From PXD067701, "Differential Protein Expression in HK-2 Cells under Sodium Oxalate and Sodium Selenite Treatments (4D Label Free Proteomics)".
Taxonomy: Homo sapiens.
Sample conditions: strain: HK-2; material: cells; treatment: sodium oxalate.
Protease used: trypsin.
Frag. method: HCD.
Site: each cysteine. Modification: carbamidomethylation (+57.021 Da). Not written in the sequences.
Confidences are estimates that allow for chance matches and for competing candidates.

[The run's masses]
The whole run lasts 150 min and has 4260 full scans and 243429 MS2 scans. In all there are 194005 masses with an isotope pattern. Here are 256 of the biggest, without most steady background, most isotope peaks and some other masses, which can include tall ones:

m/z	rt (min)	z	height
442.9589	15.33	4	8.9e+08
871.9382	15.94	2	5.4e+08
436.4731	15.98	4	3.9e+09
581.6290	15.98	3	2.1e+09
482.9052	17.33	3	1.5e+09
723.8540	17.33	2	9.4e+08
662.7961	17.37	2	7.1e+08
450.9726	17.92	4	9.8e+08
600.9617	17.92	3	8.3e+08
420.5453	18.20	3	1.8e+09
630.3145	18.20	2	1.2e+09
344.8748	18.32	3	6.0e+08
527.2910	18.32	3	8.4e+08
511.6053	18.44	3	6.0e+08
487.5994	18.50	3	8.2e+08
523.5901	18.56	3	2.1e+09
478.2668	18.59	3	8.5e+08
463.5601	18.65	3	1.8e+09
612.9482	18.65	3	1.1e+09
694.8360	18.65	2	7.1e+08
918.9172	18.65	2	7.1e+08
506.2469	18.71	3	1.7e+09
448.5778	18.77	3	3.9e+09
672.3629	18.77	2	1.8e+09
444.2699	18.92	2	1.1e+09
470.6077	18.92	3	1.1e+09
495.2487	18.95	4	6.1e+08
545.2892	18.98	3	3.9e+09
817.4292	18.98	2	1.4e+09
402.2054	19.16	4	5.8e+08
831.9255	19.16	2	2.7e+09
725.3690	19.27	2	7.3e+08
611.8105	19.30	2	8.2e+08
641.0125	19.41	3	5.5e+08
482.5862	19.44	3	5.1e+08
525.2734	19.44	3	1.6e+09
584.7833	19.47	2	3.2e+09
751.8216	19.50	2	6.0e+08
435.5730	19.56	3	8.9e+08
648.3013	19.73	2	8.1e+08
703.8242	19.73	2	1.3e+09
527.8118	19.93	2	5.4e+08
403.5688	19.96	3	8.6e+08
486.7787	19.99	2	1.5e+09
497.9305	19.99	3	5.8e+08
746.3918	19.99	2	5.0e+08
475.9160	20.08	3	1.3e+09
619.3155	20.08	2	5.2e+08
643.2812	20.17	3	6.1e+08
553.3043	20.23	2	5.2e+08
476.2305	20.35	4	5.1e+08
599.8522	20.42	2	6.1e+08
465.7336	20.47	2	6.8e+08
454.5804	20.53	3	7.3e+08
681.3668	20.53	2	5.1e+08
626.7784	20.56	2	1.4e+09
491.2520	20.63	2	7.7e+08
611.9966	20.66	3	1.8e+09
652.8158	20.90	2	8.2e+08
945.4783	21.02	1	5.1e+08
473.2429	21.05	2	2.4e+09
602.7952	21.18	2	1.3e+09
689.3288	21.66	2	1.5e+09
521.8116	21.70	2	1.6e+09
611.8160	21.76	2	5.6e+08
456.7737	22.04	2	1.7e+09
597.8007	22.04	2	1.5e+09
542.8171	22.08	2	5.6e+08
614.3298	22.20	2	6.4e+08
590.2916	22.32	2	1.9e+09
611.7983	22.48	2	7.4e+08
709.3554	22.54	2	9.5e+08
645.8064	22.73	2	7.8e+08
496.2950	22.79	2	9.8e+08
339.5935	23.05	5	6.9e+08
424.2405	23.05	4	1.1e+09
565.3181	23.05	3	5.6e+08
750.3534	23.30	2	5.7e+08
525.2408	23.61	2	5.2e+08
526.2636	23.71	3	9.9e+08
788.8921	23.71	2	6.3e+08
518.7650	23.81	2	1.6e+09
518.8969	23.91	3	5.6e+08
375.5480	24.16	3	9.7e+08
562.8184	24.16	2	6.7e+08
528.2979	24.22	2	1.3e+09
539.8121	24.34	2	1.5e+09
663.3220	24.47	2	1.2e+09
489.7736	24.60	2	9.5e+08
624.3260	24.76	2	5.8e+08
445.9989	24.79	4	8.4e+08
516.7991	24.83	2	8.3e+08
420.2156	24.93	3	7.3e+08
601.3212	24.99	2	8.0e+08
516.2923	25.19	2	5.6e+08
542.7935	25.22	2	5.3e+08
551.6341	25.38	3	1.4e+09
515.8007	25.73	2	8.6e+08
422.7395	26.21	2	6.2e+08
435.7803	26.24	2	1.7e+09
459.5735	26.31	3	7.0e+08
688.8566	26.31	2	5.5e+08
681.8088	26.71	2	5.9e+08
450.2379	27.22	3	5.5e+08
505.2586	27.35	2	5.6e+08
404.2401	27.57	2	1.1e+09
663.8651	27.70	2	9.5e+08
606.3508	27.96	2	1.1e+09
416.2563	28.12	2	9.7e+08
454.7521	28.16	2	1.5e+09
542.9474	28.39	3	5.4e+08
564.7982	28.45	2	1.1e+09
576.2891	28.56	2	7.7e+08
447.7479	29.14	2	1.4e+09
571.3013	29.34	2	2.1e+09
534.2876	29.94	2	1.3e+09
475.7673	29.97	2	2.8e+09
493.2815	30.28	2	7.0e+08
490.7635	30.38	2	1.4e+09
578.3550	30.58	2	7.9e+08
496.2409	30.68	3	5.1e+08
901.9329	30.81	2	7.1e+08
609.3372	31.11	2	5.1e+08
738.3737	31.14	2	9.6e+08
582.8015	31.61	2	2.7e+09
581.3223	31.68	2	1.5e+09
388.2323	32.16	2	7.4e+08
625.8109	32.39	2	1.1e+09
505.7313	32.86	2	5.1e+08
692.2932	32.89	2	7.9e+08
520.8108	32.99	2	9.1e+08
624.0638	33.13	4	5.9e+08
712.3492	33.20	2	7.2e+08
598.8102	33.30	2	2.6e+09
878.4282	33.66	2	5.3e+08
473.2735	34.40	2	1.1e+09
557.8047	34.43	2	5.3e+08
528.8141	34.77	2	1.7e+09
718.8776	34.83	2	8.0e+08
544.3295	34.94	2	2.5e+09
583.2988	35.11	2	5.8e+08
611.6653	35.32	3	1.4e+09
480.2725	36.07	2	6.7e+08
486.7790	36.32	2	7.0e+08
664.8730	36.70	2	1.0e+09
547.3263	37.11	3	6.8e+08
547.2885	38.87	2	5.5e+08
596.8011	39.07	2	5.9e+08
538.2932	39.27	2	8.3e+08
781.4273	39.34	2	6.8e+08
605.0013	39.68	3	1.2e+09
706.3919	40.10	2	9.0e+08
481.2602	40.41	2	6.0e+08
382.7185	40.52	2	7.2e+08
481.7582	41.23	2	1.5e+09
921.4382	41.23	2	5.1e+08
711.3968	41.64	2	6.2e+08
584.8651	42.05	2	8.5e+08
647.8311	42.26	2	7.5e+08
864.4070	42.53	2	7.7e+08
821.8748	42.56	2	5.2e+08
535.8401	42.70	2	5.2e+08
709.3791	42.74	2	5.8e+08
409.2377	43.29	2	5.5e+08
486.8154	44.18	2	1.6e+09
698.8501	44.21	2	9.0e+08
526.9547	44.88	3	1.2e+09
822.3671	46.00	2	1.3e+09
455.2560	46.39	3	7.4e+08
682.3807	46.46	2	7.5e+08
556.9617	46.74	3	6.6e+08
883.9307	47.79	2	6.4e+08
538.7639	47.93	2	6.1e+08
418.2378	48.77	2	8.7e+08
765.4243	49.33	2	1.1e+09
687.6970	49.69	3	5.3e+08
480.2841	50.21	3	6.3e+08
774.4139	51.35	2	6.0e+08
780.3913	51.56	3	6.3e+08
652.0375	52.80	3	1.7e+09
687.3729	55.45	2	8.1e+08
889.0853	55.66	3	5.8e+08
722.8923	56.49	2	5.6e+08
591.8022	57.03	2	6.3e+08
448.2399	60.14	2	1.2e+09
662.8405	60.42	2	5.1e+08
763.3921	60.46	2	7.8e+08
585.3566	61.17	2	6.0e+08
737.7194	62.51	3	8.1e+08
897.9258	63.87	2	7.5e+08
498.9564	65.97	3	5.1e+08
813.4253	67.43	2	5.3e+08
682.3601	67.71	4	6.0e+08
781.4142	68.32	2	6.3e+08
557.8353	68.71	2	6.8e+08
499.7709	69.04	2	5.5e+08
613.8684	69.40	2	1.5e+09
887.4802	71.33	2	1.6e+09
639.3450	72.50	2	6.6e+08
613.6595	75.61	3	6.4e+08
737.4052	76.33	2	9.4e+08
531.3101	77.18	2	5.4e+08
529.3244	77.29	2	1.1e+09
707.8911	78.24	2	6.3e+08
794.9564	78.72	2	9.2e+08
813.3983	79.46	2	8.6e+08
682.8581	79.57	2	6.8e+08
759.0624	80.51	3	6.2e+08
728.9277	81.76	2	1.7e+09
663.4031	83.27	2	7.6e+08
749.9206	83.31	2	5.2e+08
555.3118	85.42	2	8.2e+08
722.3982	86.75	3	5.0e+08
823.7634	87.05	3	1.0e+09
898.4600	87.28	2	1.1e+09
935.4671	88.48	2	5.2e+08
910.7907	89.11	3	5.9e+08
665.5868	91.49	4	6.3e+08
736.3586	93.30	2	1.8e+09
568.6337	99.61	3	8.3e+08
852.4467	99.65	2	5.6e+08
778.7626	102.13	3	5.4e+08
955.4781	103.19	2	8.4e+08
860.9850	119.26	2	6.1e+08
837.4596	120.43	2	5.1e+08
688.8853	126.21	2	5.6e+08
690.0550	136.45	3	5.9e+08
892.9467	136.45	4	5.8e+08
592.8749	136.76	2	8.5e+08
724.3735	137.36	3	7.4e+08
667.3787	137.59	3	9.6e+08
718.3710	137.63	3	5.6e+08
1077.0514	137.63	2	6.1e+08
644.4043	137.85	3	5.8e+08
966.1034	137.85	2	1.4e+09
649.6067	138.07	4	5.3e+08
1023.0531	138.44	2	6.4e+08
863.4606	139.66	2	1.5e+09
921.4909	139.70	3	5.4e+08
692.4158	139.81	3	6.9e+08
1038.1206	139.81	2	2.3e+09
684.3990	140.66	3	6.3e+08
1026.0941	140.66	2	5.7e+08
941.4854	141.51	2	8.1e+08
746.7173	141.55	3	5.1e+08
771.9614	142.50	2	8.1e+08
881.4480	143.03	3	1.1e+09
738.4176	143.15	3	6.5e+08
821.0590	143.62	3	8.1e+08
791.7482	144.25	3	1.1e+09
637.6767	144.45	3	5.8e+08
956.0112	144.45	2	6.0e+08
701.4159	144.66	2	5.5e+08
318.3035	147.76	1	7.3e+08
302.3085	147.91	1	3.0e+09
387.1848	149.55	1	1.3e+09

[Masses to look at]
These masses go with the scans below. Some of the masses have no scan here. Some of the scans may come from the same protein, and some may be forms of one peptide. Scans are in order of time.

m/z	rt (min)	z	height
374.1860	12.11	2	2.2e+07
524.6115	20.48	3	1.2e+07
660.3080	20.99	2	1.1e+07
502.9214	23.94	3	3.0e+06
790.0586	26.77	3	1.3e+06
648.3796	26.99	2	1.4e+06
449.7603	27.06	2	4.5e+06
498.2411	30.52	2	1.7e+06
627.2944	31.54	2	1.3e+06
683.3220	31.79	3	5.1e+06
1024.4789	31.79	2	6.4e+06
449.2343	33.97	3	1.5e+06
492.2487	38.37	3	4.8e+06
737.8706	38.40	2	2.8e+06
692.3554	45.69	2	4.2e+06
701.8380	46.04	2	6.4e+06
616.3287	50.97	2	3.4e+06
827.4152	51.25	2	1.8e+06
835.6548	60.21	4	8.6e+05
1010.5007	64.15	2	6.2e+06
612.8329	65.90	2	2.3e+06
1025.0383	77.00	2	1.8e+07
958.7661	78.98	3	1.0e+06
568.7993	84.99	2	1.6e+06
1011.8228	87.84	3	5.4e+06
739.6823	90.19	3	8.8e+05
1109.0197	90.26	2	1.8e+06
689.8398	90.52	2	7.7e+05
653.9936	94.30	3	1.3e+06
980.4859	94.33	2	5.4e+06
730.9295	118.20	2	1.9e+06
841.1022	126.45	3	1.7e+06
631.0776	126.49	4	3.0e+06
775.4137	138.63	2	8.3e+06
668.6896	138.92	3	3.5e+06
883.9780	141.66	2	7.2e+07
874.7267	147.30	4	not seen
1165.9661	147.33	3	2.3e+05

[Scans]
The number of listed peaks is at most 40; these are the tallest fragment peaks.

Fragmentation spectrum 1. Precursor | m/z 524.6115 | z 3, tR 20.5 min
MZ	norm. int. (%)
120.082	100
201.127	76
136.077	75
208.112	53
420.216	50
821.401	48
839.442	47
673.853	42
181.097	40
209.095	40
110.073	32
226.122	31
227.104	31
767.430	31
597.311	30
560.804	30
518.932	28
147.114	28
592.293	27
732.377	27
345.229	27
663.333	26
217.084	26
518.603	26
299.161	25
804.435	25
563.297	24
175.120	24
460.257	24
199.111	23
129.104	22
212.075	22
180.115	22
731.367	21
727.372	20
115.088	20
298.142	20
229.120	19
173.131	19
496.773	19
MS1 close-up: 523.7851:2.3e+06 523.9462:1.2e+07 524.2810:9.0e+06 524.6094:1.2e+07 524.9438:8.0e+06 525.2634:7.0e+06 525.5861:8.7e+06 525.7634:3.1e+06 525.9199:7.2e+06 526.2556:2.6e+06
Ions assigned: 175.120 (y(1) +R); 345.229 (y(3) +LG); 460.257 (y(4) +D); 597.311 (y(5) +H); 299.161 (y(5)++); 767.430 (y(7) +GL); 496.773 (y(9)++ +PQ); 560.804 (y(11)++ +AG); 673.853 (y(13)++ +PE); 226.122 (b(2) +QP); 208.112 (b(2)-H2O); 209.095 (b(2)-NH3); 518.603 (precursor-H2O+++); 518.932 (precursor-NH3+++); 298.142 (internal PEA); 110.073 (imm H)
Shortlist:
  QPPEAGPQGLHDLGR	0.99
From: Extended synaptotagmin-2 (ESYT2, A0FGR8)

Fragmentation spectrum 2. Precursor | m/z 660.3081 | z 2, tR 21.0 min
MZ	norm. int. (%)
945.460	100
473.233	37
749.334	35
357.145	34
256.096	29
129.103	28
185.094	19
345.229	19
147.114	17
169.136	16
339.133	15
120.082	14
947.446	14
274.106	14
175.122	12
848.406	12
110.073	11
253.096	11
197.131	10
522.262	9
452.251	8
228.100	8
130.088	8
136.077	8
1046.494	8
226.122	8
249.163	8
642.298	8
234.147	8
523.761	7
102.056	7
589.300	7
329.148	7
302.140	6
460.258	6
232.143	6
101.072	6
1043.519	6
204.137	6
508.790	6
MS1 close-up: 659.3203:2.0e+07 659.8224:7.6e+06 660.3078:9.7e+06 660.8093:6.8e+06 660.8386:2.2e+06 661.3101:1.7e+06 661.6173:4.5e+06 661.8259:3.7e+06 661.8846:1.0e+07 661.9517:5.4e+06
Ions assigned: 175.122 (y(1) +R); 232.143 (y(2) +G); 345.229 (y(3) +I); 460.258 (y(4) +D); 589.300 (y(5) +E); 749.334 (y(6) +C); 848.406 (y(7) +V); 945.460 (y(8) +P); 473.233 (y(8)++); 1046.494 (y(9) +T); 523.761 (y(9)++); 274.106 (b(3) +DGT); 256.096 (b(3)-H2O); 357.145 (b(4)-H2O); 169.136 (internal PV-CO); 197.131 (internal PV); 102.056 (imm E)
Shortlist:
  DGTTPVCEDIGR	0.99
From: Cytochrome b-c1 complex subunit 1, mitochondrial (UQCRC1, P31930)

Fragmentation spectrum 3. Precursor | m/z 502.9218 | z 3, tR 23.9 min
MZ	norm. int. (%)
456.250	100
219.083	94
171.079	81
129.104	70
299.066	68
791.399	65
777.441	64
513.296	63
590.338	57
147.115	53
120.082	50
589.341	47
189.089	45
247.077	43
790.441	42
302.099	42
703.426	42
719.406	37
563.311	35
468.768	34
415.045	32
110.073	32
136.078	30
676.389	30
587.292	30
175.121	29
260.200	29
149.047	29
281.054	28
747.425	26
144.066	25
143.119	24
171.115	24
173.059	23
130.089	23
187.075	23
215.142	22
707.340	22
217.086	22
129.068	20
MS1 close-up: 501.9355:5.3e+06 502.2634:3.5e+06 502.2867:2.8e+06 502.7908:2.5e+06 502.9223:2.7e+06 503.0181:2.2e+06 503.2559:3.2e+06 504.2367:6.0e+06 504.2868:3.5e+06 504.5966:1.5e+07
Ions assigned: 147.115 (y(1) +K); 719.406 (y(7)); 790.441 (y(8) +A); 247.077 (b(2) +DM); 130.089 (y(1)-NH3); 219.083 (a(2)); 110.073 (imm H)
Shortlist:
  DMAVNWAGGLHHAK	0.70
From: Histone deacetylase 2 (HDAC2, Q92769), if the peptide is right

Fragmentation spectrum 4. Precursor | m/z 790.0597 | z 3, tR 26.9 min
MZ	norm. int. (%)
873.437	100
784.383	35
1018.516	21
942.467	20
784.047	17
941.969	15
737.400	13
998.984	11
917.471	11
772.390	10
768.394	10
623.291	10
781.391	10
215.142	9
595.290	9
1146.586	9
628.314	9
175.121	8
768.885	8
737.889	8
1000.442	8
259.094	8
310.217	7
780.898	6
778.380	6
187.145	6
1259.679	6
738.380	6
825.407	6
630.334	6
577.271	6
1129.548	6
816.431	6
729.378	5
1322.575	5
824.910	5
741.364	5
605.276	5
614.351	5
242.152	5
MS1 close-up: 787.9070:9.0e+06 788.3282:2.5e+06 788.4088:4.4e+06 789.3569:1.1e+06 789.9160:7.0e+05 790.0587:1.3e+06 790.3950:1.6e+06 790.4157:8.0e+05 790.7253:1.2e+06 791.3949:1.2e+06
Ions assigned: 175.121 (y(1) +R); 824.910 (y(13)++); 873.437 (y(14)++ +P); 941.969 (y(15)++ +H); 998.984 (y(16)++ +N); 259.094 (b(2) +EE); 623.291 (b(5) +LNH); 605.276 (b(5)-H2O); 628.314 (b(11)-NH3++); 595.290 (a(5)); 784.047 (precursor-H2O+++); 784.383 (precursor-NH3+++); 242.152 (internal QI); 825.407 (y(13)++ 13C); 942.467 (y(15)++ 13C)
Shortlist:
  EELNHPLGRPENCGQIYWR	0.90
From: U3 small nucleolar RNA-associated protein 6 homolog (UTP6, Q9NYH9)

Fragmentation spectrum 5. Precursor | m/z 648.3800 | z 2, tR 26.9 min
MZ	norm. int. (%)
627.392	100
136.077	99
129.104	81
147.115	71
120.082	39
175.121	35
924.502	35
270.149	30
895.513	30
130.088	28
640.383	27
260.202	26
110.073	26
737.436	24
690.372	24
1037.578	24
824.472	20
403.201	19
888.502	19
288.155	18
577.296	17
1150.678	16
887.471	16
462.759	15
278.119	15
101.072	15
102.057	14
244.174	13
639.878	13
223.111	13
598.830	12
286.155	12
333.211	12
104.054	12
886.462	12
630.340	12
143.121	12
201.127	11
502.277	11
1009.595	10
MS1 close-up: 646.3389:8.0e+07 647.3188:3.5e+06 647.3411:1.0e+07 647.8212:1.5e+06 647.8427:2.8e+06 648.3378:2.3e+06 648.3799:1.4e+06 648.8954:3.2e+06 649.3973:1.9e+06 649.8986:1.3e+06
Ions assigned: 147.115 (y(1) +K); 333.211 (y(3) +SV); 640.383 (y(6) +GHI); 737.436 (y(7) +P); 824.472 (y(8) +S); 895.513 (y(9) +A); 288.155 (b(3) +SSL); 129.104 (y(1)-H2O); 130.088 (y(1)-NH3); 270.149 (b(3)-H2O); 110.073 (imm H)
Shortlist:
  SSLLASPGHISVK	0.99
From: Extended synaptotagmin-2 (ESYT2, A0FGR8)

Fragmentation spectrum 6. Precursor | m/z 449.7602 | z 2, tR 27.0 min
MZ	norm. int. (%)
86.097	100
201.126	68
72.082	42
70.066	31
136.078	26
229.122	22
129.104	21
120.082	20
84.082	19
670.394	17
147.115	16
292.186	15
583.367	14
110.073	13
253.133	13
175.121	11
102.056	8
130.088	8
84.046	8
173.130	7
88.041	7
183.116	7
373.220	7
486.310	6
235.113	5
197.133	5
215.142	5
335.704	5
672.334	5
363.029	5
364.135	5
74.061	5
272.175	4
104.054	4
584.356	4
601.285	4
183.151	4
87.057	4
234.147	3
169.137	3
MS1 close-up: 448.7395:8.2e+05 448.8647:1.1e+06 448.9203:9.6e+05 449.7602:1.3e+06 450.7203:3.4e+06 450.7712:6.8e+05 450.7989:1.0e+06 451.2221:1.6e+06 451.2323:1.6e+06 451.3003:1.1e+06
Ions assigned: 175.121 (y(1) +R); 272.175 (y(2) +P); 373.220 (y(3) +T); 486.310 (y(4) +L); 583.367 (y(5) +P); 292.186 (y(5)++); 670.394 (y(6) +S); 335.704 (y(6)++); 229.122 (b(2) +DI); 88.041 (a(1)); 201.126 (a(2)); 197.133 (internal LT-H2O); 215.142 (internal LT); 70.066 (imm P); 74.061 (imm T); 86.097 (imm L/I)
Shortlist:
  DISPLTPR	0.99
From: Microtubule-associated protein 1B (MAP1B, P46821)

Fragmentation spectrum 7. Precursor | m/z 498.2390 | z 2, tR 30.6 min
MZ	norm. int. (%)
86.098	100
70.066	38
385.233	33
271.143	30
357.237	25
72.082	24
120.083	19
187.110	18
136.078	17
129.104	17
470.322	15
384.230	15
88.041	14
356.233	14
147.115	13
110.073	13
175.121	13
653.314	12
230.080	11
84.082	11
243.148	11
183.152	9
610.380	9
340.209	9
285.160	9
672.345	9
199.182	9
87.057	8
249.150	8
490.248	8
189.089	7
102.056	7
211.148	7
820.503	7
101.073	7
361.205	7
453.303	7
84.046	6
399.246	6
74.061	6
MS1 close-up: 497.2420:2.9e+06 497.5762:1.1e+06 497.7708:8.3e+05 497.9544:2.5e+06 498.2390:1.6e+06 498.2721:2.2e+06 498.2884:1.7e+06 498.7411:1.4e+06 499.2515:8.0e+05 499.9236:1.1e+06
Ions assigned: 175.121 (y(1) +R); 361.205 (y(2) +W); 490.248 (y(3) +E); 653.314 (y(4) +Y); 230.080 (b(2) +DN); 88.041 (a(1)); 84.046 (imm E-H2O); 86.098 (imm L/I); 87.057 (imm N); 102.056 (imm E); 136.078 (imm Y)
Shortlist:
  DNIYEWR	0.85
From: Ubiquitin-conjugating enzyme E2 E1 (UBE2E1, P51965) (or a close relative)

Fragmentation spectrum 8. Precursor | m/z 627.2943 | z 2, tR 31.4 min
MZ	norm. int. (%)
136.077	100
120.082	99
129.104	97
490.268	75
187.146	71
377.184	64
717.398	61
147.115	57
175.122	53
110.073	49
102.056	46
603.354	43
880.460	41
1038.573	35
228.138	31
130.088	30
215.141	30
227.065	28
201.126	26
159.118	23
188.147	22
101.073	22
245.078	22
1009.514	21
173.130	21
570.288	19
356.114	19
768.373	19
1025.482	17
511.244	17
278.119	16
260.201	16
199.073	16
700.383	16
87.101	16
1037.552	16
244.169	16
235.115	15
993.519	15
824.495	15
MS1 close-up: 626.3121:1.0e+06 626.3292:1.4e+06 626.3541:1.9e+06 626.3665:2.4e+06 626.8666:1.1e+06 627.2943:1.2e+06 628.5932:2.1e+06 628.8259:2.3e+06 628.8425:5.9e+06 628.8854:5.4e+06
Ions assigned: 175.122 (y(1) +R); 377.184 (y(3) +SD); 490.268 (y(4) +L); 603.354 (y(5) +L); 717.398 (y(6) +N); 880.460 (y(7) +Y); 1009.514 (y(8) +E); 245.078 (b(2) +ED); 700.383 (y(6)-NH3); 227.065 (b(2)-H2O); 356.114 (b(3)-H2O); 102.056 (a(1)); 173.130 (internal LS-CO); 201.126 (internal LS); 228.138 (internal NL); 278.119 (internal YN); 136.077 (imm Y)
Shortlist:
  EDEYNLLSDR	0.99
From: Protein Niban 1 (NIBAN1, Q9BZQ8)

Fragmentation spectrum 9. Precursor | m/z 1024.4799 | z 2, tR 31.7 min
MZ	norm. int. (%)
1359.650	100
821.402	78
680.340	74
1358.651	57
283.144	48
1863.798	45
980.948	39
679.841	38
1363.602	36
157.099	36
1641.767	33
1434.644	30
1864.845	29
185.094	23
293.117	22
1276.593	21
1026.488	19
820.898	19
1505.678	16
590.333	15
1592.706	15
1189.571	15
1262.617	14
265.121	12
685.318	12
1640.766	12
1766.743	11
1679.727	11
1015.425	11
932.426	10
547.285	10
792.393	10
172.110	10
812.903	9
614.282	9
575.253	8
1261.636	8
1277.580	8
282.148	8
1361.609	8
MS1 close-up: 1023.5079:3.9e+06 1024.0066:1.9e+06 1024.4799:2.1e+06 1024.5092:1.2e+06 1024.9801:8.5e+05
Ions assigned: 590.333 (y(5)); 792.393 (y(7) +SD); 1026.488 (y(9) +SF); 1189.571 (y(10) +Y); 1276.593 (y(11) +S); 1363.602 (y(12) +S); 1434.644 (y(13) +A); 1505.678 (y(14) +A); 1592.706 (y(15) +S); 1679.727 (y(16) +S); 932.426 (y(18)++ +PS); 980.948 (y(19)++ +P); 185.094 (b(2) +SP); 282.148 (b(3) +P); 614.282 (b(7)); 685.318 (b(8) +A); 157.099 (a(2))
Shortlist:
  SPPSSSAASSYSFSDLNSTR	0.99
From: Emerin (EMD, P50402)

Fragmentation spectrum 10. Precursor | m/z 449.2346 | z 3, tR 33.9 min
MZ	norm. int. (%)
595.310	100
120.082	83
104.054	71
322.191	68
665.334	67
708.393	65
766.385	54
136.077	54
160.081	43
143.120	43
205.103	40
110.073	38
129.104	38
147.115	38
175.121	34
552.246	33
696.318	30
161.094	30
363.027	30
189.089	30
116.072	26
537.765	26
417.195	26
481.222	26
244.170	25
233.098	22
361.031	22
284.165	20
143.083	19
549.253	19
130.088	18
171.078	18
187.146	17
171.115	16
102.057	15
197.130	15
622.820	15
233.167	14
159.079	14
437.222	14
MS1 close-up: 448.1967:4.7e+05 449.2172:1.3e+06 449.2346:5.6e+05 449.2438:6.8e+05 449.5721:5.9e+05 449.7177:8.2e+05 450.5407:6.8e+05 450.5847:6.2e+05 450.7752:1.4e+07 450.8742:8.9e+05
Ions assigned: 175.121 (y(1) +R); 549.253 (y(4) +VCD); 696.318 (y(5) +F); 417.195 (y(6)++ +H); 481.222 (y(8)++ +GA); 537.765 (y(9)++ +L); 622.820 (y(11)++ +GL); 159.079 (b(2) +TG); 244.170 (a(3)); 110.073 (imm H); 120.082 (imm F)
Shortlist:
  TGLLGAHFVCDR	0.99
From: Cytochrome b-c1 complex subunit 1, mitochondrial (UQCRC1, P31930)

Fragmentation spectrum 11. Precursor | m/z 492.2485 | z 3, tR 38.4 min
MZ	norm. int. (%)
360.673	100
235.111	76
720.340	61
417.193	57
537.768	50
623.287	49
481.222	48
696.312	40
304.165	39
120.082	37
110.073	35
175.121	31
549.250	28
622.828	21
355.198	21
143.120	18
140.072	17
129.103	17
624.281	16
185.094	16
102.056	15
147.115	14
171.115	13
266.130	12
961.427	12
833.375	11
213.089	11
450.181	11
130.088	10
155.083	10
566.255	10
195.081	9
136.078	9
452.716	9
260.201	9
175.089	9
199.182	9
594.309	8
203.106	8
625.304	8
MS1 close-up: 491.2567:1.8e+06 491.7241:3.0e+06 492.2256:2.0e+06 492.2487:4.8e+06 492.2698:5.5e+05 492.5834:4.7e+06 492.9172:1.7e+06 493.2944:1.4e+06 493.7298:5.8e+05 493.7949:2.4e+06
Compared with scan 10, this peptide measures about 129.04 Da heavier. Shared peaks include scan 10's y(1), y(4), y(5), y(6)++, y(8)++, y(9)++ and y(11)++.
Ions assigned: 175.121 (y(1) +R); 450.181 (y(3) +CD); 549.250 (y(4) +V); 696.312 (y(5) +F); 833.375 (y(6) +H); 417.193 (y(6)++); 452.716 (y(7)++ +A); 961.427 (y(8) +G); 481.222 (y(8)++); 537.768 (y(9)++ +L); 594.309 (y(10)++ +L); 622.828 (y(11)++ +G); 213.089 (b(2)-H2O); 102.056 (a(1)); 203.106 (a(2)); 143.120 (internal GL-CO); 171.115 (internal GL); 266.130 (internal GAH); 110.073 (imm H); 120.082 (imm F)
Shortlist:
  ETGLLGAHFVCDR	0.99
From: Cytochrome b-c1 complex subunit 1, mitochondrial (UQCRC1, P31930)

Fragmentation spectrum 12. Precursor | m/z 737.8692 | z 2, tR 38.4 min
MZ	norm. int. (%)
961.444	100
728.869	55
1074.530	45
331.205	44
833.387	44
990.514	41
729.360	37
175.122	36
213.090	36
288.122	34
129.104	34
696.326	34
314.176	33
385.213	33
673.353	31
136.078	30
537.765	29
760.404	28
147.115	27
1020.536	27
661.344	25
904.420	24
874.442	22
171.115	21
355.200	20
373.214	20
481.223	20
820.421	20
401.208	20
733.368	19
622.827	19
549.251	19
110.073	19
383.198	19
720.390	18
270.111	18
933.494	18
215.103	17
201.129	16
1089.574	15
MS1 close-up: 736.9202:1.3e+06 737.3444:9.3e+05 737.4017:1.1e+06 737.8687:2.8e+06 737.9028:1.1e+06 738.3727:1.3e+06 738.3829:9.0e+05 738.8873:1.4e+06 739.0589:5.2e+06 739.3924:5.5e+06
Same neutral mass as scan 11, at another charge and at about the same time. The peaks in common include scan 11's y(1), y(4), y(5), y(6), y(8), y(8)++, y(9)++ and y(11)++.
Ions assigned: 175.122 (y(1) +R); 549.251 (y(4) +VCD); 696.326 (y(5) +F); 833.387 (y(6) +H); 904.420 (y(7) +A); 961.444 (y(8) +G); 481.223 (y(8)++); 1074.530 (y(9) +L); 537.765 (y(9)++); 622.827 (y(11)++ +GL); 288.122 (b(3) +ETG); 401.208 (b(4) +L); 213.090 (b(2)-H2O); 270.111 (b(3)-H2O); 383.198 (b(4)-H2O); 373.214 (a(4)); 728.869 (precursor-H2O++); 729.360 (precursor-NH3++); 171.115 (internal GL); 110.073 (imm H)
Shortlist:
  ETGLLGAHFVCDR	0.99
From: Cytochrome b-c1 complex subunit 1, mitochondrial (UQCRC1, P31930)

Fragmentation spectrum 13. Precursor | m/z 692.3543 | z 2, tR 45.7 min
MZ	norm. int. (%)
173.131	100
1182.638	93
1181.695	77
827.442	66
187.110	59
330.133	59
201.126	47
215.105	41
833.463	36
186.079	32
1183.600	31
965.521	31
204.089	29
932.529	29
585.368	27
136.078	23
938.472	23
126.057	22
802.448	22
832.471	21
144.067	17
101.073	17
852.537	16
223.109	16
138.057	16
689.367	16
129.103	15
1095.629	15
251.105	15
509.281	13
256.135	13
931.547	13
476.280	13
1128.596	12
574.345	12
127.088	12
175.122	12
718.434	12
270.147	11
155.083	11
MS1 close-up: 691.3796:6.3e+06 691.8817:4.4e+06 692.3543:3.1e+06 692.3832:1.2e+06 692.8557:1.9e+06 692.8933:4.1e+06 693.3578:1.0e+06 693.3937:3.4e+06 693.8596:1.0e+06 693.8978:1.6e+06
Ions assigned: 827.442 (y(7)); 215.105 (b(2) +DV); 330.133 (b(3) +D); 129.103 (y(1)-H2O); 938.472 (y(8)-NH3); 187.110 (a(2)); 136.078 (imm Y)
Shortlist:
  DVDVQPYAFTTK	0.45
From: GTP-binding protein 4 (GTPBP4, Q9BZE4), if the peptide is right

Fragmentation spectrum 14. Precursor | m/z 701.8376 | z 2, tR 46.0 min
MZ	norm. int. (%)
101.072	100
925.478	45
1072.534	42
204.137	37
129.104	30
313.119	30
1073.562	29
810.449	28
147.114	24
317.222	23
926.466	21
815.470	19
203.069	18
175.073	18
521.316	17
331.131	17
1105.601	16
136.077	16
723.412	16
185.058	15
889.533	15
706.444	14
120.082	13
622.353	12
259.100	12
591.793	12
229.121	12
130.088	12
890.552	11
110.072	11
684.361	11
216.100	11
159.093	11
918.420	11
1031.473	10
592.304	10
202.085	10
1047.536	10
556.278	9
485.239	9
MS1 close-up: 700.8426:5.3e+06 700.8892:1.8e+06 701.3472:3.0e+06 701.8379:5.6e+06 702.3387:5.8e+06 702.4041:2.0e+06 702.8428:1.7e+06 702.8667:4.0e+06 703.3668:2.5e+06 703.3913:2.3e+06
Ions assigned: 147.114 (y(1) +K); 204.137 (y(2) +G); 317.222 (y(3) +L); 521.316 (y(5) +GF); 622.353 (y(6) +T); 723.412 (y(7) +T); 810.449 (y(8) +S); 925.478 (y(9) +D); 1072.534 (y(10) +F); 203.069 (b(2) +DS); 331.131 (b(3) +Q); 129.104 (y(1)-H2O); 130.088 (y(1)-NH3); 591.793 (y(11)-H2O++); 185.058 (b(2)-H2O); 313.119 (b(3)-H2O); 175.073 (a(2)); 216.100 (internal SQ); 101.072 (imm Q); 120.082 (imm F)
Shortlist:
  DSQFDSTTGFLGK	0.99
From: BET1 homolog (BET1, O15155)

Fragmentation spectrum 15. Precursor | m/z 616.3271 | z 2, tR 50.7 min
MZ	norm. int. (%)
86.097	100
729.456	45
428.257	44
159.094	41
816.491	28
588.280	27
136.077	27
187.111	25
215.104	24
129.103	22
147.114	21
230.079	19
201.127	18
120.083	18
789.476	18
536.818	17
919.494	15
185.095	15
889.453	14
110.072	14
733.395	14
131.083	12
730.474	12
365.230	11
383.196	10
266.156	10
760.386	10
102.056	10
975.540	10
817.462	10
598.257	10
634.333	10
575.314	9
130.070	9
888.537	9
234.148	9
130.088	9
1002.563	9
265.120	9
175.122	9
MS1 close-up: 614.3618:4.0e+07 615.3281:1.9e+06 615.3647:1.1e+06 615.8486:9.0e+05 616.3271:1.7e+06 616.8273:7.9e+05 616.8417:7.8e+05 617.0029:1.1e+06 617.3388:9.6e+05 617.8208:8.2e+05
Ions assigned: 147.114 (y(1) +K); 234.148 (y(2) +S); 729.456 (y(7)); 365.230 (y(7)++); 816.491 (y(8) +S); 1002.563 (y(9) +W); 230.079 (b(2) +DN); 129.103 (y(1)-H2O); 130.088 (y(1)-NH3); 86.097 (imm L/I); 159.094 (imm W)
Shortlist:
  DNWSPALTISK	0.99
From: Ubiquitin-conjugating enzyme E2 E1 (UBE2E1, P51965) (or a close relative)

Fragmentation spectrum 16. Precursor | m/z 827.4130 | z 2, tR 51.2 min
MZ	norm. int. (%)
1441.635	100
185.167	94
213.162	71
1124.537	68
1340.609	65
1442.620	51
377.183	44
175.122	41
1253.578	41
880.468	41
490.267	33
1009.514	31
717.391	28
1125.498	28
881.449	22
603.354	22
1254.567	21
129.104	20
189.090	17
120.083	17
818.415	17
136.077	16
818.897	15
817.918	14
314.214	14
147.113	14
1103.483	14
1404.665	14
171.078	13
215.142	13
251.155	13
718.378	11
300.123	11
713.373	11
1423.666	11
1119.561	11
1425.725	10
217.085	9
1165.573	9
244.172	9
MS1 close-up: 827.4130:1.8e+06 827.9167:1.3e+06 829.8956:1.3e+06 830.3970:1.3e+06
Relative to scan 8, this peptide measures about 400.24 Da heavier. The peaks in common include scan 8's y(1), y(3), y(4), y(5), y(6), y(7) and y(8).
Ions assigned: 175.122 (y(1) +R); 377.183 (y(3) +SD); 490.267 (y(4) +L); 603.354 (y(5) +L); 717.391 (y(6) +N); 880.468 (y(7) +Y); 1009.514 (y(8) +E); 1124.537 (y(9) +D); 1253.578 (y(10) +E); 1340.609 (y(11) +S); 213.162 (b(2) +VL); 314.214 (b(3) +T); 1423.666 (y(12)-H2O); 185.167 (a(2)); 818.415 (precursor-H2O++); 818.897 (precursor-NH3++); 171.078 (internal TS-H2O); 189.090 (internal TS); 215.142 (internal LT); 217.085 (internal SE); 136.077 (imm Y)
Shortlist:
  VLTSEDEYNLLSDR	0.99
From: Protein Niban 1 (NIBAN1, Q9BZQ8)

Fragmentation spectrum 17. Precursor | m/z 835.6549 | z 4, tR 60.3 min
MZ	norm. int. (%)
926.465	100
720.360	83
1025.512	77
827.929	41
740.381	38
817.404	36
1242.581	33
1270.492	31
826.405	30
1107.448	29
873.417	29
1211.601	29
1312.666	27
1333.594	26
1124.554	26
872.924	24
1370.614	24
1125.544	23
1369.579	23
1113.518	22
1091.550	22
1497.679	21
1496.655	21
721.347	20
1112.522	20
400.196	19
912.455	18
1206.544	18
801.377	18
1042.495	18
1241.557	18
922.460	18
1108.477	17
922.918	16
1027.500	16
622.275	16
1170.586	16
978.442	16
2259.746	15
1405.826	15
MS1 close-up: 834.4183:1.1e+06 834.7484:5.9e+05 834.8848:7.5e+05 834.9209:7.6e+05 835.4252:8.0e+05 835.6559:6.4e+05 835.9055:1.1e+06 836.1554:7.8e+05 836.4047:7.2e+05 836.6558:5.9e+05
Ions assigned: 740.381 (y(6)); 926.465 (y(7) +W); 1025.512 (y(8) +V); 1211.601 (y(10) +SV); 1312.666 (y(11) +T); 721.347 (y(12)++ +E); 872.924 (y(15)++ +SDT); 922.460 (y(16)++ +V); 1333.594 (b(12)); 1496.655 (b(13) +Y); 1108.477 (b(20)++); 400.196 (internal VWN); 873.417 (y(15)++ 13C)
Shortlist:
  LIYPTHYTGDDGYVSDTETSVVWNNEHVK	0.90
From: Procollagen galactosyltransferase 1 (COLGALT1, Q8NBJ5)

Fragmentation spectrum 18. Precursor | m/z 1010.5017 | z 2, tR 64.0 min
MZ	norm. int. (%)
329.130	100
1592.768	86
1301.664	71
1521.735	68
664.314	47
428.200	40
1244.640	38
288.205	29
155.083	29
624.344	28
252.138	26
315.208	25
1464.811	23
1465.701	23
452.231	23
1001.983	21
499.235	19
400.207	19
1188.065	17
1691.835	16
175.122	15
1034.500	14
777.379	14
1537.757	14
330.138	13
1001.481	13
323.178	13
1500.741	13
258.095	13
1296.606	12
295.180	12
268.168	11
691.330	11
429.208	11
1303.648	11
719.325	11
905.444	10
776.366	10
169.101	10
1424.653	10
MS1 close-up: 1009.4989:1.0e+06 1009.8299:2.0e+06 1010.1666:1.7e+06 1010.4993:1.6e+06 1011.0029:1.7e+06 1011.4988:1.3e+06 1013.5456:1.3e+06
Ions assigned: 175.122 (y(1) +R); 452.231 (y(3) +YN); 664.314 (y(5) +PD); 777.379 (y(6) +L); 905.444 (y(7) +Q); 1034.500 (y(8) +E); 1244.640 (y(10) +PI); 1301.664 (y(11) +G); 1521.735 (y(13) +GY); 1592.768 (y(14) +A); 1691.835 (y(15) +V); 258.095 (b(2) +CP); 329.130 (b(3) +A); 428.200 (b(4) +V); 499.235 (b(5) +A); 719.325 (b(7) +GY); 400.207 (a(4)); 691.330 (a(7)); 1001.481 (precursor-H2O++); 1001.983 (precursor-NH3++); 155.083 (internal GP); 268.168 (internal PAV)
Shortlist:
  CPAVAGYGPIEQLPDYNR	0.99
From: Cytochrome b-c1 complex subunit 1, mitochondrial (UQCRC1, P31930)

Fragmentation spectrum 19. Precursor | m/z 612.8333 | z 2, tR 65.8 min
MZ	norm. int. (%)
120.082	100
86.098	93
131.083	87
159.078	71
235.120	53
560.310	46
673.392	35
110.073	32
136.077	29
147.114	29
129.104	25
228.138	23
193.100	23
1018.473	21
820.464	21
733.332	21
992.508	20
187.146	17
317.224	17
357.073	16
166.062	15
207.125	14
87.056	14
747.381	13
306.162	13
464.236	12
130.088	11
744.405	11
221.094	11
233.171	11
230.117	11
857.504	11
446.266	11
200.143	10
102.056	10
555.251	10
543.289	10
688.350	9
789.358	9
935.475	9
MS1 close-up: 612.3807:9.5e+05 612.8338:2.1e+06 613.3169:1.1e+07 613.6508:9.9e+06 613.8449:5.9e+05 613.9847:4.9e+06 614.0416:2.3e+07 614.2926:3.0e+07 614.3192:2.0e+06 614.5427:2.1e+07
Ions assigned: 147.114 (y(1) +K); 744.405 (y(6)); 857.504 (y(7) +L); 221.094 (b(2) +GY); 129.104 (y(1)-H2O); 130.088 (y(1)-NH3); 193.100 (a(2)); 86.098 (imm L/I); 102.056 (imm E); 110.073 (imm H); 120.082 (imm F); 136.077 (imm Y)
Shortlist:
  GYFLEHLAFK	0.40
From: Cytochrome b-c1 complex subunit 1, mitochondrial (UQCRC1, P31930), if the peptide is right

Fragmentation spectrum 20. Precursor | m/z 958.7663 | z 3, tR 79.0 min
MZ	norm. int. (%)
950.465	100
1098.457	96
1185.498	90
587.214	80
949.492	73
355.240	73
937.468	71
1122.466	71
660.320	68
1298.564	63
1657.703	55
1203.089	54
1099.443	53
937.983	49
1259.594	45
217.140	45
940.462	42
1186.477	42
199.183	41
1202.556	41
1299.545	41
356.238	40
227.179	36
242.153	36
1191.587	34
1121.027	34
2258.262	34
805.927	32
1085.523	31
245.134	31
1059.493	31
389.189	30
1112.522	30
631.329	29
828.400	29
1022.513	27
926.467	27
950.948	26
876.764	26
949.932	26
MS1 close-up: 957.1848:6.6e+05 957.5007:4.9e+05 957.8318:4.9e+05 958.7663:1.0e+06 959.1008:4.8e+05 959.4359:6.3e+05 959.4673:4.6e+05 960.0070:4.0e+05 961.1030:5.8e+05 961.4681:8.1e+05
Ions assigned: 1298.564 (y(11)); 1657.703 (y(14) +PYV); 1122.466 (y(19)++); 245.134 (b(2) +ML); 217.140 (a(2))
Shortlist:
  MLESGLPEMNDPYVLSPEDDDDHQK	0.60
From: Zinc finger protein 384 (ZNF384, Q8TF68), if the peptide is right

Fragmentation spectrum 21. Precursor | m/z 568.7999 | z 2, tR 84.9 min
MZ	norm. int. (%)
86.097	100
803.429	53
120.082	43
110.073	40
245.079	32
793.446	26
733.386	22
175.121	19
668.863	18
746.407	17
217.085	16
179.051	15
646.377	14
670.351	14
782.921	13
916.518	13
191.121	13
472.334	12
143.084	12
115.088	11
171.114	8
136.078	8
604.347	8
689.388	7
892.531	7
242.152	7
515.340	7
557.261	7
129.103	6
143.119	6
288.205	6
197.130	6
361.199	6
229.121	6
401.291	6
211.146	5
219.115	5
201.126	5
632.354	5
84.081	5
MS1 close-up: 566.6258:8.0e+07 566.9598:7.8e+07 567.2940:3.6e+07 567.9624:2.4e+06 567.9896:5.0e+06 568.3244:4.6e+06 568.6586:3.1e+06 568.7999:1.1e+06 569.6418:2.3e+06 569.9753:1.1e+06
Ions assigned: 175.121 (y(1) +R); 288.205 (y(2) +L); 515.340 (y(4) +IN); 646.377 (y(5) +M); 793.446 (y(6) +F); 245.079 (b(2) +DE); 217.085 (a(2)); 201.126 (internal EV-CO); 229.121 (internal EV); 86.097 (imm L/I); 120.082 (imm F)
Shortlist:
  DEVFMINLR	0.98
From: Procollagen galactosyltransferase 1 (COLGALT1, Q8NBJ5)

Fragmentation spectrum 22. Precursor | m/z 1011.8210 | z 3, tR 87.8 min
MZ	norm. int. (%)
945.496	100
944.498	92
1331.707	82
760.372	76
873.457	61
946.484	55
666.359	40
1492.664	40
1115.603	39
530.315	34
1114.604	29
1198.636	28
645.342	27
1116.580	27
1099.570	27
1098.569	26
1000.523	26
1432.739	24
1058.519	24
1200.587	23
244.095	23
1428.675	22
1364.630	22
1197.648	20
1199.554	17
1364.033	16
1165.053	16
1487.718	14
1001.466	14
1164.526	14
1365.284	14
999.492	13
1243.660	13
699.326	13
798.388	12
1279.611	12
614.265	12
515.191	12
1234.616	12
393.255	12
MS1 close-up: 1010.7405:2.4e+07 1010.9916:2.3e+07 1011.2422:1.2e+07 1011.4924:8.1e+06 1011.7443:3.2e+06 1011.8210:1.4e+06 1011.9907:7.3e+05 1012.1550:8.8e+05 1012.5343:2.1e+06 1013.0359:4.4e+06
Ions assigned: -
Shortlist: no reliable match

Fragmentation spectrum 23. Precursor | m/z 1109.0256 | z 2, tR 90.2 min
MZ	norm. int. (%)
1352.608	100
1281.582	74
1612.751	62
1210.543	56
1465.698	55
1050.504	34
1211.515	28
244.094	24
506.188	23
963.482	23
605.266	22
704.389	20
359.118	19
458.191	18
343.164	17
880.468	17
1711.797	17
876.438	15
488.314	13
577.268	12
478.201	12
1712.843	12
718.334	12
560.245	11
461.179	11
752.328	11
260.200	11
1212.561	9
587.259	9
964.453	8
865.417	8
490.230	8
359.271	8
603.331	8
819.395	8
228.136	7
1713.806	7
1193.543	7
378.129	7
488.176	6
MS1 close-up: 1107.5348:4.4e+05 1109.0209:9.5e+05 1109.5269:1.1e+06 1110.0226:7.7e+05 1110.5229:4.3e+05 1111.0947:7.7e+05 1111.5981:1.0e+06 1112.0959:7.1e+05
Ions assigned: 260.200 (y(2) +LK); 359.271 (y(3) +V); 488.314 (y(4) +E); 603.331 (y(5) +D); 704.389 (y(6) +T); 819.395 (y(7) +D); 876.438 (y(8) +G); 963.482 (y(9) +S); 1050.504 (y(10) +S); 1210.543 (y(11) +C); 1281.582 (y(12) +A); 1352.608 (y(13) +A); 1465.698 (y(14) +L); 1612.751 (y(15) +F); 1711.797 (y(16) +V); 378.129 (b(3) +FDD); 506.188 (b(5) +GA); 605.266 (b(6) +V); 752.328 (b(7) +F); 865.417 (b(8) +L); 488.176 (b(5)-H2O); 587.259 (b(6)-H2O); 478.201 (a(5)); 577.268 (a(6)); 228.136 (internal GAV); 244.094 (internal DGA); 343.164 (internal DGAV)
Shortlist:
  FDDGAVFLAACSSGDTDEVLK	0.99
From: Protein phosphatase 1 regulatory subunit 12A (PPP1R12A, O14974)

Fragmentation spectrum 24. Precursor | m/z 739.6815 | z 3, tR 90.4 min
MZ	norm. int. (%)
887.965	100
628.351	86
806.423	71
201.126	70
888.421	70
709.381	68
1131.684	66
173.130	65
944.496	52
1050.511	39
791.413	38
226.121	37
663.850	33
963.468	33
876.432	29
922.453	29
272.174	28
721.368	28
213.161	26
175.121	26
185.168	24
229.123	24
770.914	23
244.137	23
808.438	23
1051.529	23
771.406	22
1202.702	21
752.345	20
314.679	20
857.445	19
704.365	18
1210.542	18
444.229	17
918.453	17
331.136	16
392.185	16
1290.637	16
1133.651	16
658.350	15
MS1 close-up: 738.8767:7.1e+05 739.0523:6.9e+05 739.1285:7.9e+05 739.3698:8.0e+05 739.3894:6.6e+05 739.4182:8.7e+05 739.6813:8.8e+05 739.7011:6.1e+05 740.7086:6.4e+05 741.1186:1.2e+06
The same neutral mass as scan 23, at another charge and at about the same time. Recurring here: that scan's y(8), y(9), y(10) and y(11).
Ions assigned: 876.432 (y(8)); 963.468 (y(9) +S); 1050.511 (y(10) +S); 1210.542 (y(11) +C); 918.453 (b(9)-H2O)
Shortlist:
  FDDGAVFLAACSSGDTDEVLK	0.60
From: Protein phosphatase 1 regulatory subunit 12A (PPP1R12A, O14974), if the peptide is right

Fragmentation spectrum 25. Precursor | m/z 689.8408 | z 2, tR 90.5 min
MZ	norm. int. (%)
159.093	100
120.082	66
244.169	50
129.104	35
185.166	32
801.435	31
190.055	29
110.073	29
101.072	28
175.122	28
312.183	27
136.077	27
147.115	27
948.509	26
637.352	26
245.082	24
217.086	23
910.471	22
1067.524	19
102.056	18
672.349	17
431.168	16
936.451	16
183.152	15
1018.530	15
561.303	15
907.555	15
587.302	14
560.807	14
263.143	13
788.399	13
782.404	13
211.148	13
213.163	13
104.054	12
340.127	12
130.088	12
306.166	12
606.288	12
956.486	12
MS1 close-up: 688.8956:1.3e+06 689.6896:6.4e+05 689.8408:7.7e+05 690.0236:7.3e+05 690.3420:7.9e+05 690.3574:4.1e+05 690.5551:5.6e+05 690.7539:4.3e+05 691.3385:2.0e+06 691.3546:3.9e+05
Ions assigned: 147.115 (y(1) +K); 244.169 (y(2) +P); 587.302 (y(5) +DEV); 801.435 (y(7) +TL); 948.509 (y(8) +F); 245.082 (b(2) +DE); 431.168 (b(3) +W); 129.104 (y(1)-H2O); 130.088 (y(1)-NH3); 217.086 (a(2)); 102.056 (imm E); 120.082 (imm F); 159.093 (imm W)
Shortlist:
  DEWFTLDEVPK	0.99
From: Extended synaptotagmin-2 (ESYT2, A0FGR8)

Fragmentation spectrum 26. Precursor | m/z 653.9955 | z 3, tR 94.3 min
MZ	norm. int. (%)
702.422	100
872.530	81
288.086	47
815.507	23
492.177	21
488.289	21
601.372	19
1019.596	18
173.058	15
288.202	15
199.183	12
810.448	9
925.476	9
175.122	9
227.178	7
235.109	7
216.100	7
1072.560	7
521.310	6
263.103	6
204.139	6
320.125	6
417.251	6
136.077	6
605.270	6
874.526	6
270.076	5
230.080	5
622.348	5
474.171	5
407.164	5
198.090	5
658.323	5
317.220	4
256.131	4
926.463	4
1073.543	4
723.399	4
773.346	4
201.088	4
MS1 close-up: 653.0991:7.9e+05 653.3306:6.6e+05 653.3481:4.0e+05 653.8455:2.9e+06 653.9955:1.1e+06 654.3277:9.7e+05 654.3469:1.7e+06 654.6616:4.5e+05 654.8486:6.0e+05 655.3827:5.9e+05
Compared with scan 14, this peptide measures about 557.30 Da heavier. Recurring here: scan 14's y(2), y(3), y(5), y(6), y(7), y(8) and y(9).
Ions assigned: 204.139 (y(2) +GK); 317.220 (y(3) +L); 521.310 (y(5) +GF); 622.348 (y(6) +T); 723.399 (y(7) +T); 810.448 (y(8) +S); 925.476 (y(9) +D); 227.178 (b(2) +LL); 199.183 (a(2))
Shortlist:
  LLAEMDSQFDSTTGFLGK	0.90
From: BET1 homolog (BET1, O15155)

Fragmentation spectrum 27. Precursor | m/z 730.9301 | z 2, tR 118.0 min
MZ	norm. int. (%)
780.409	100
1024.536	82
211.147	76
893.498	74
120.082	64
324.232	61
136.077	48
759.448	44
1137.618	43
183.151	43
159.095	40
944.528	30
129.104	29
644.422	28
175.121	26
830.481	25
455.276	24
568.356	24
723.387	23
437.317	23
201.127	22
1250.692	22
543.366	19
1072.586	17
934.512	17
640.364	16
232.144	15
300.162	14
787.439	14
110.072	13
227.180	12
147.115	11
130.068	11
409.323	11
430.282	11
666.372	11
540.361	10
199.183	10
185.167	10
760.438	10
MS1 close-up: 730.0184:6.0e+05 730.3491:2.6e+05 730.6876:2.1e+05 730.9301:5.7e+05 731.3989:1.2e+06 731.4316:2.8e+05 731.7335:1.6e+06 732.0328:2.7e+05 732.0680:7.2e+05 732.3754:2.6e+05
Ions assigned: 175.121 (y(1) +R); 666.372 (y(6)); 723.387 (y(7) +G); 780.409 (y(8) +G); 893.498 (y(9) +L); 1024.536 (y(10) +M); 1137.618 (y(11) +L); 1250.692 (y(12) +L); 211.147 (b(2) +LP); 324.232 (b(3) +L); 437.317 (b(4) +L); 568.356 (b(5) +M); 1072.586 (b(11)); 183.151 (a(2)); 409.323 (a(4)); 540.361 (a(5)); 455.276 (internal PLLM); 136.077 (imm Y)
Shortlist:
  LPLLMLGGGGYTIR	0.99
From: Histone deacetylase 2 (HDAC2, Q92769)

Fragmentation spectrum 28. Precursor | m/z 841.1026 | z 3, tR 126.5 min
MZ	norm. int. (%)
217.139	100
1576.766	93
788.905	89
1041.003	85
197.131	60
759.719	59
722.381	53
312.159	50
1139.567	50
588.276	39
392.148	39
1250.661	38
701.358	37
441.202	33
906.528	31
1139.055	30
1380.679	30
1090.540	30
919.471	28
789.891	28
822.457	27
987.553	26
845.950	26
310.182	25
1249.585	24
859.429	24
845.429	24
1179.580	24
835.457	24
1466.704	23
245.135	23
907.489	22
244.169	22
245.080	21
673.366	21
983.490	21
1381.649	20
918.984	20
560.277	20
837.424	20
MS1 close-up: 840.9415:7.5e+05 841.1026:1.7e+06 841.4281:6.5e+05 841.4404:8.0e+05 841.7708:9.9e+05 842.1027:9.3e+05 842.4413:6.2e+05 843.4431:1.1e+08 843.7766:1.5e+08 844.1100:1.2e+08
Ions assigned: 310.182 (y(2) +YK); 722.381 (y(6)); 859.429 (y(7) +H); 1380.679 (y(11)); 1576.766 (y(13) +PV); 788.905 (y(13)++); 845.429 (y(14)++ +L); 918.984 (y(15)++ +F); 983.490 (y(16)++ +E); 1041.003 (y(17)++ +D); 1090.540 (y(18)++ +V); 1139.055 (y(19)++ +P); 245.135 (b(2) +ML); 1179.580 (b(20)-NH3++); 217.139 (a(2))
Shortlist:
  MLPVDEFLPVMFDKHPVSEYK	0.99
From: Procollagen galactosyltransferase 1 (COLGALT1, Q8NBJ5)

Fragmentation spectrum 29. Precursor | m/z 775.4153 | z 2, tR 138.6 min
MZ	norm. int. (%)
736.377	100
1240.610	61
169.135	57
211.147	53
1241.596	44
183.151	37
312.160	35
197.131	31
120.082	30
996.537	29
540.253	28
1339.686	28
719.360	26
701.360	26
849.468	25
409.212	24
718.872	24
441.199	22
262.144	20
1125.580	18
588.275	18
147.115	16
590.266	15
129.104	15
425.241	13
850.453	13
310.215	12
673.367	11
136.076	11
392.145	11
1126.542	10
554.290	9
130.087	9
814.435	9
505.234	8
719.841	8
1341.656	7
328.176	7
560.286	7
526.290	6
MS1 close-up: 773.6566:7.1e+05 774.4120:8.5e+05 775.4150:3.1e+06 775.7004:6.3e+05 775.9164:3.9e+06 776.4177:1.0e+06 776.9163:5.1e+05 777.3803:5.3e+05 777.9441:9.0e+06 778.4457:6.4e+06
Ions assigned: 147.115 (y(1) +K); 262.144 (y(2) +D); 409.212 (y(3) +F); 540.253 (y(4) +M); 736.377 (y(6) +PV); 849.468 (y(7) +L); 996.537 (y(8) +F); 1125.580 (y(9) +E); 1240.610 (y(10) +D); 1339.686 (y(11) +V); 718.872 (y(12)++ +P); 211.147 (b(2) +LP); 310.215 (b(3) +V); 425.241 (b(4) +D); 554.290 (b(5) +E); 701.360 (b(6) +F); 814.435 (b(7) +L); 129.104 (y(1)-H2O); 130.087 (y(1)-NH3); 719.360 (y(6)-NH3); 183.151 (a(2)); 526.290 (a(5)); 673.367 (a(6)); 169.135 (internal PV-CO); 197.131 (internal PV); 312.160 (internal PVD); 328.176 (internal PVM); 505.234 (internal DEFL); 588.275 (internal PVDEF); 120.082 (imm F)
Shortlist:
  LPVDEFLPVMFDK	0.99
From: Procollagen galactosyltransferase 1 (COLGALT1, Q8NBJ5)

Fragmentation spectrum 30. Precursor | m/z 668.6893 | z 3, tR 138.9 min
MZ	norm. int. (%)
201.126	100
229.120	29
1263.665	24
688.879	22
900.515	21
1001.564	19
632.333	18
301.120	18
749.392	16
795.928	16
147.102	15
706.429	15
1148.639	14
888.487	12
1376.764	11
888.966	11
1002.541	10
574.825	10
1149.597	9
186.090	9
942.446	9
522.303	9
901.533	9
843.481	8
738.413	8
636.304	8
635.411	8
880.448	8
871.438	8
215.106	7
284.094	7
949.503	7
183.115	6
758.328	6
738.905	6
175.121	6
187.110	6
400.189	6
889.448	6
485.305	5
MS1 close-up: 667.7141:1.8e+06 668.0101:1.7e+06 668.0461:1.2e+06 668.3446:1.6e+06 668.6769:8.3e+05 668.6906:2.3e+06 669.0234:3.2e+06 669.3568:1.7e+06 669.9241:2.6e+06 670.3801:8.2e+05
Ions assigned: 636.304 (y(5)); 749.392 (y(6) +L); 949.503 (y(8) +TV); 738.905 (y(13)++); 758.328 (b(6)); 942.446 (b(8) +LA)
Shortlist:
  NFHEVMLALTVLETCVK	0.90
From: Target of Myb1 membrane trafficking protein (TOM1, O60784)

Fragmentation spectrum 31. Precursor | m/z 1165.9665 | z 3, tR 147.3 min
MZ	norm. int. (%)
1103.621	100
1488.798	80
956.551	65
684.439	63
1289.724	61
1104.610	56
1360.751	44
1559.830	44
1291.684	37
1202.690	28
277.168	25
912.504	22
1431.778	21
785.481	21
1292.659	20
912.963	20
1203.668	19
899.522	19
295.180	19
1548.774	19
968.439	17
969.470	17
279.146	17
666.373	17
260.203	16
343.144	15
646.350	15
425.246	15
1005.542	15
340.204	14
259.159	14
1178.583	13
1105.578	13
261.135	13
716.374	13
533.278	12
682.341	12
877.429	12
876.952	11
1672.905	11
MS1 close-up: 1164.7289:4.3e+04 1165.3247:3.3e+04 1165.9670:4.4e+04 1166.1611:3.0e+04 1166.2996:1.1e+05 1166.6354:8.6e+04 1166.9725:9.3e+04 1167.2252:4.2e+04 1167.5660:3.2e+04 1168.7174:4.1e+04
Ions assigned: 260.203 (y(2) +IK); 684.439 (y(6)); 785.481 (y(7) +T); 899.522 (y(8) +N); 956.551 (y(9) +G); 1103.621 (y(10) +F); 1202.690 (y(11) +V); 1289.724 (y(12) +S); 1360.751 (y(13) +A); 1431.778 (y(14) +A); 1488.798 (y(15) +G); 1559.830 (y(16) +A); 1672.905 (y(17) +I); 968.439 (b(9)); 1178.583 (b(11) +PL); 1548.774 (b(15)); 876.952 (b(17)++ +FG); 716.374 (b(14)-H2O++); 343.144 (internal PMN); 666.373 (internal PMNPLI); 682.341 (internal PNKPMN)
Shortlist:
  GDNPNKPMNPLITGVFGAIAGAASVFGNTPLDVIK	0.90
From: Tricarboxylate transport protein, mitochondrial (SLC25A1, P53007)

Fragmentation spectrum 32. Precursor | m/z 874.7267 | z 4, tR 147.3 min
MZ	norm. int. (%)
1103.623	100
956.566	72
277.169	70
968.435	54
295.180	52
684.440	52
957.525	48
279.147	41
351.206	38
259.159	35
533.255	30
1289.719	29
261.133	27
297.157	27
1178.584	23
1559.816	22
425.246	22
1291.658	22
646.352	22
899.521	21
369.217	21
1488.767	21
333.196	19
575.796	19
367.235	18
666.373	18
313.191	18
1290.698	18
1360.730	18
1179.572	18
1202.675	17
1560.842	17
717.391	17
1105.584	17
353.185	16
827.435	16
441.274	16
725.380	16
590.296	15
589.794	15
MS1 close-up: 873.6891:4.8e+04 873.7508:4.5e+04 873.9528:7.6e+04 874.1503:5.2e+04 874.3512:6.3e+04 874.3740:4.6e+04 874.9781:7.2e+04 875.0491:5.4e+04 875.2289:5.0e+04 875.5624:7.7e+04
Same neutral mass as scan 31, in a different charge state and at about the same time. The peaks in common include scan 31's y(6), y(8), y(9), y(10), y(11), y(12), y(13) and y(16).
Ions assigned: 684.440 (y(6)); 899.521 (y(8) +NT); 956.566 (y(9) +G); 1103.623 (y(10) +F); 1202.675 (y(11) +V); 1289.719 (y(12) +S); 1360.730 (y(13) +A); 1559.816 (y(16) +AGA); 968.435 (b(9)); 533.255 (b(10)++ +P); 1178.584 (b(11) +L); 589.794 (b(11)++); 1291.658 (b(12) +I); 725.380 (b(14)++ +TG); 313.191 (internal GAIA); 425.246 (internal PLDV); 441.274 (internal LDVI); 666.373 (internal PMNPLI); 590.296 (b(11)++ 13C)
Shortlist:
  GDNPNKPMNPLITGVFGAIAGAASVFGNTPLDVIK	0.90
From: Tricarboxylate transport protein, mitochondrial (SLC25A1, P53007)

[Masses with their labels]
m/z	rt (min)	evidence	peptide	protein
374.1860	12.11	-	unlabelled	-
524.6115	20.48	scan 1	QPPEAGPQGLHDLGR	ESYT2
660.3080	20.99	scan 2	DGTTPVCEDIGR	UQCRC1
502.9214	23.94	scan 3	DMAVNWAGGLHHAK (uncertain)	HDAC2, if the peptide is right
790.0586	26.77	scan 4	EELNHPLGRPENCGQIYWR	UTP6
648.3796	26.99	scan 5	SSLLASPGHISVK	ESYT2
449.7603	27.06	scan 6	DISPLTPR	MAP1B
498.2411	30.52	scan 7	DNIYEWR	UBE2E1 (or a close relative)
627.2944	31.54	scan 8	EDEYNLLSDR	NIBAN1
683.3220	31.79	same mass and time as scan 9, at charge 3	SPPSSSAASSYSFSDLNSTR	EMD
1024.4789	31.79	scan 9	SPPSSSAASSYSFSDLNSTR	EMD
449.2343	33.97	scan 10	TGLLGAHFVCDR	UQCRC1
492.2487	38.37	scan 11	ETGLLGAHFVCDR	UQCRC1
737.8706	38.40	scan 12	ETGLLGAHFVCDR	UQCRC1
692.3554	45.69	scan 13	DVDVQPYAFTTK (only a guess)	GTPBP4, if the peptide is right
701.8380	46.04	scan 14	DSQFDSTTGFLGK	BET1
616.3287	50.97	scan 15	DNWSPALTISK	UBE2E1 (or a close relative)
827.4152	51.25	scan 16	VLTSEDEYNLLSDR	NIBAN1
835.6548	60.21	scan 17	LIYPTHYTGDDGYVSDTETSVVWNNEHVK	COLGALT1
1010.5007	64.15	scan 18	CPAVAGYGPIEQLPDYNR	UQCRC1
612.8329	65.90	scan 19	GYFLEHLAFK (only a guess)	UQCRC1, if the peptide is right
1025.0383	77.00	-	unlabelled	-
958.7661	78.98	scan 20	MLESGLPEMNDPYVLSPEDDDDHQK (uncertain)	ZNF384, if the peptide is right
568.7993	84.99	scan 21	DEVFMINLR	COLGALT1
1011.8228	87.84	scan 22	unlabelled	-
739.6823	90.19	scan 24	FDDGAVFLAACSSGDTDEVLK (uncertain)	PPP1R12A, if the peptide is right
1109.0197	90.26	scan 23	FDDGAVFLAACSSGDTDEVLK	PPP1R12A
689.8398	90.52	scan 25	DEWFTLDEVPK	ESYT2
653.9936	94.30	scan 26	LLAEMDSQFDSTTGFLGK	BET1
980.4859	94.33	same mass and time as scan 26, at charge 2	LLAEMDSQFDSTTGFLGK	BET1
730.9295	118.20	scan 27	LPLLMLGGGGYTIR	HDAC2
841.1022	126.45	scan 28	MLPVDEFLPVMFDKHPVSEYK	COLGALT1
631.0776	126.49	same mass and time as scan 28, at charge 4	MLPVDEFLPVMFDKHPVSEYK	COLGALT1
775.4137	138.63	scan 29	LPVDEFLPVMFDK	COLGALT1
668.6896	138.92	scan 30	NFHEVMLALTVLETCVK	TOM1
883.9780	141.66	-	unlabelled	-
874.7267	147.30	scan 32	GDNPNKPMNPLITGVFGAIAGAASVFGNTPLDVIK	SLC25A1
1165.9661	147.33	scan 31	GDNPNKPMNPLITGVFGAIAGAASVFGNTPLDVIK	SLC25A1

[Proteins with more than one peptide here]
- Scans 1, 5 and 25: 3 peptides of Extended synaptotagmin-2 (ESYT2, A0FGR8). These scans cover residues 486-496, 721-735 and 738-750 of its 921 residues.
- Scans 2, 10, 11, 12 and 18: 4 peptides of Cytochrome b-c1 complex subunit 1, mitochondrial (UQCRC1, P31930). These scans cover residues 350-362, 404-415 and 453-470 of its 480 residues. Scan 19 may belong here too.
- Scans 7 and 15: 2 peptides of Ubiquitin-conjugating enzyme E2 E1 (UBE2E1, P51965). These scans cover residues 74-80 and 137-147 of its 193 residues. Each could also come from a close relative.
- Scans 8 and 16: 2 peptides of Protein Niban 1 (NIBAN1, Q9BZQ8). These scans cover residues 125-138 of its 928 residues.
- Scans 14 and 26: 2 peptides of BET1 homolog (BET1, O15155). These scans cover residues 63-80 of its 118 residues.
- Scans 17, 21, 28 and 29: 4 peptides of Procollagen galactosyltransferase 1 (COLGALT1, Q8NBJ5). These scans cover residues 341-349, 518-538 and 555-583 of its 622 residues.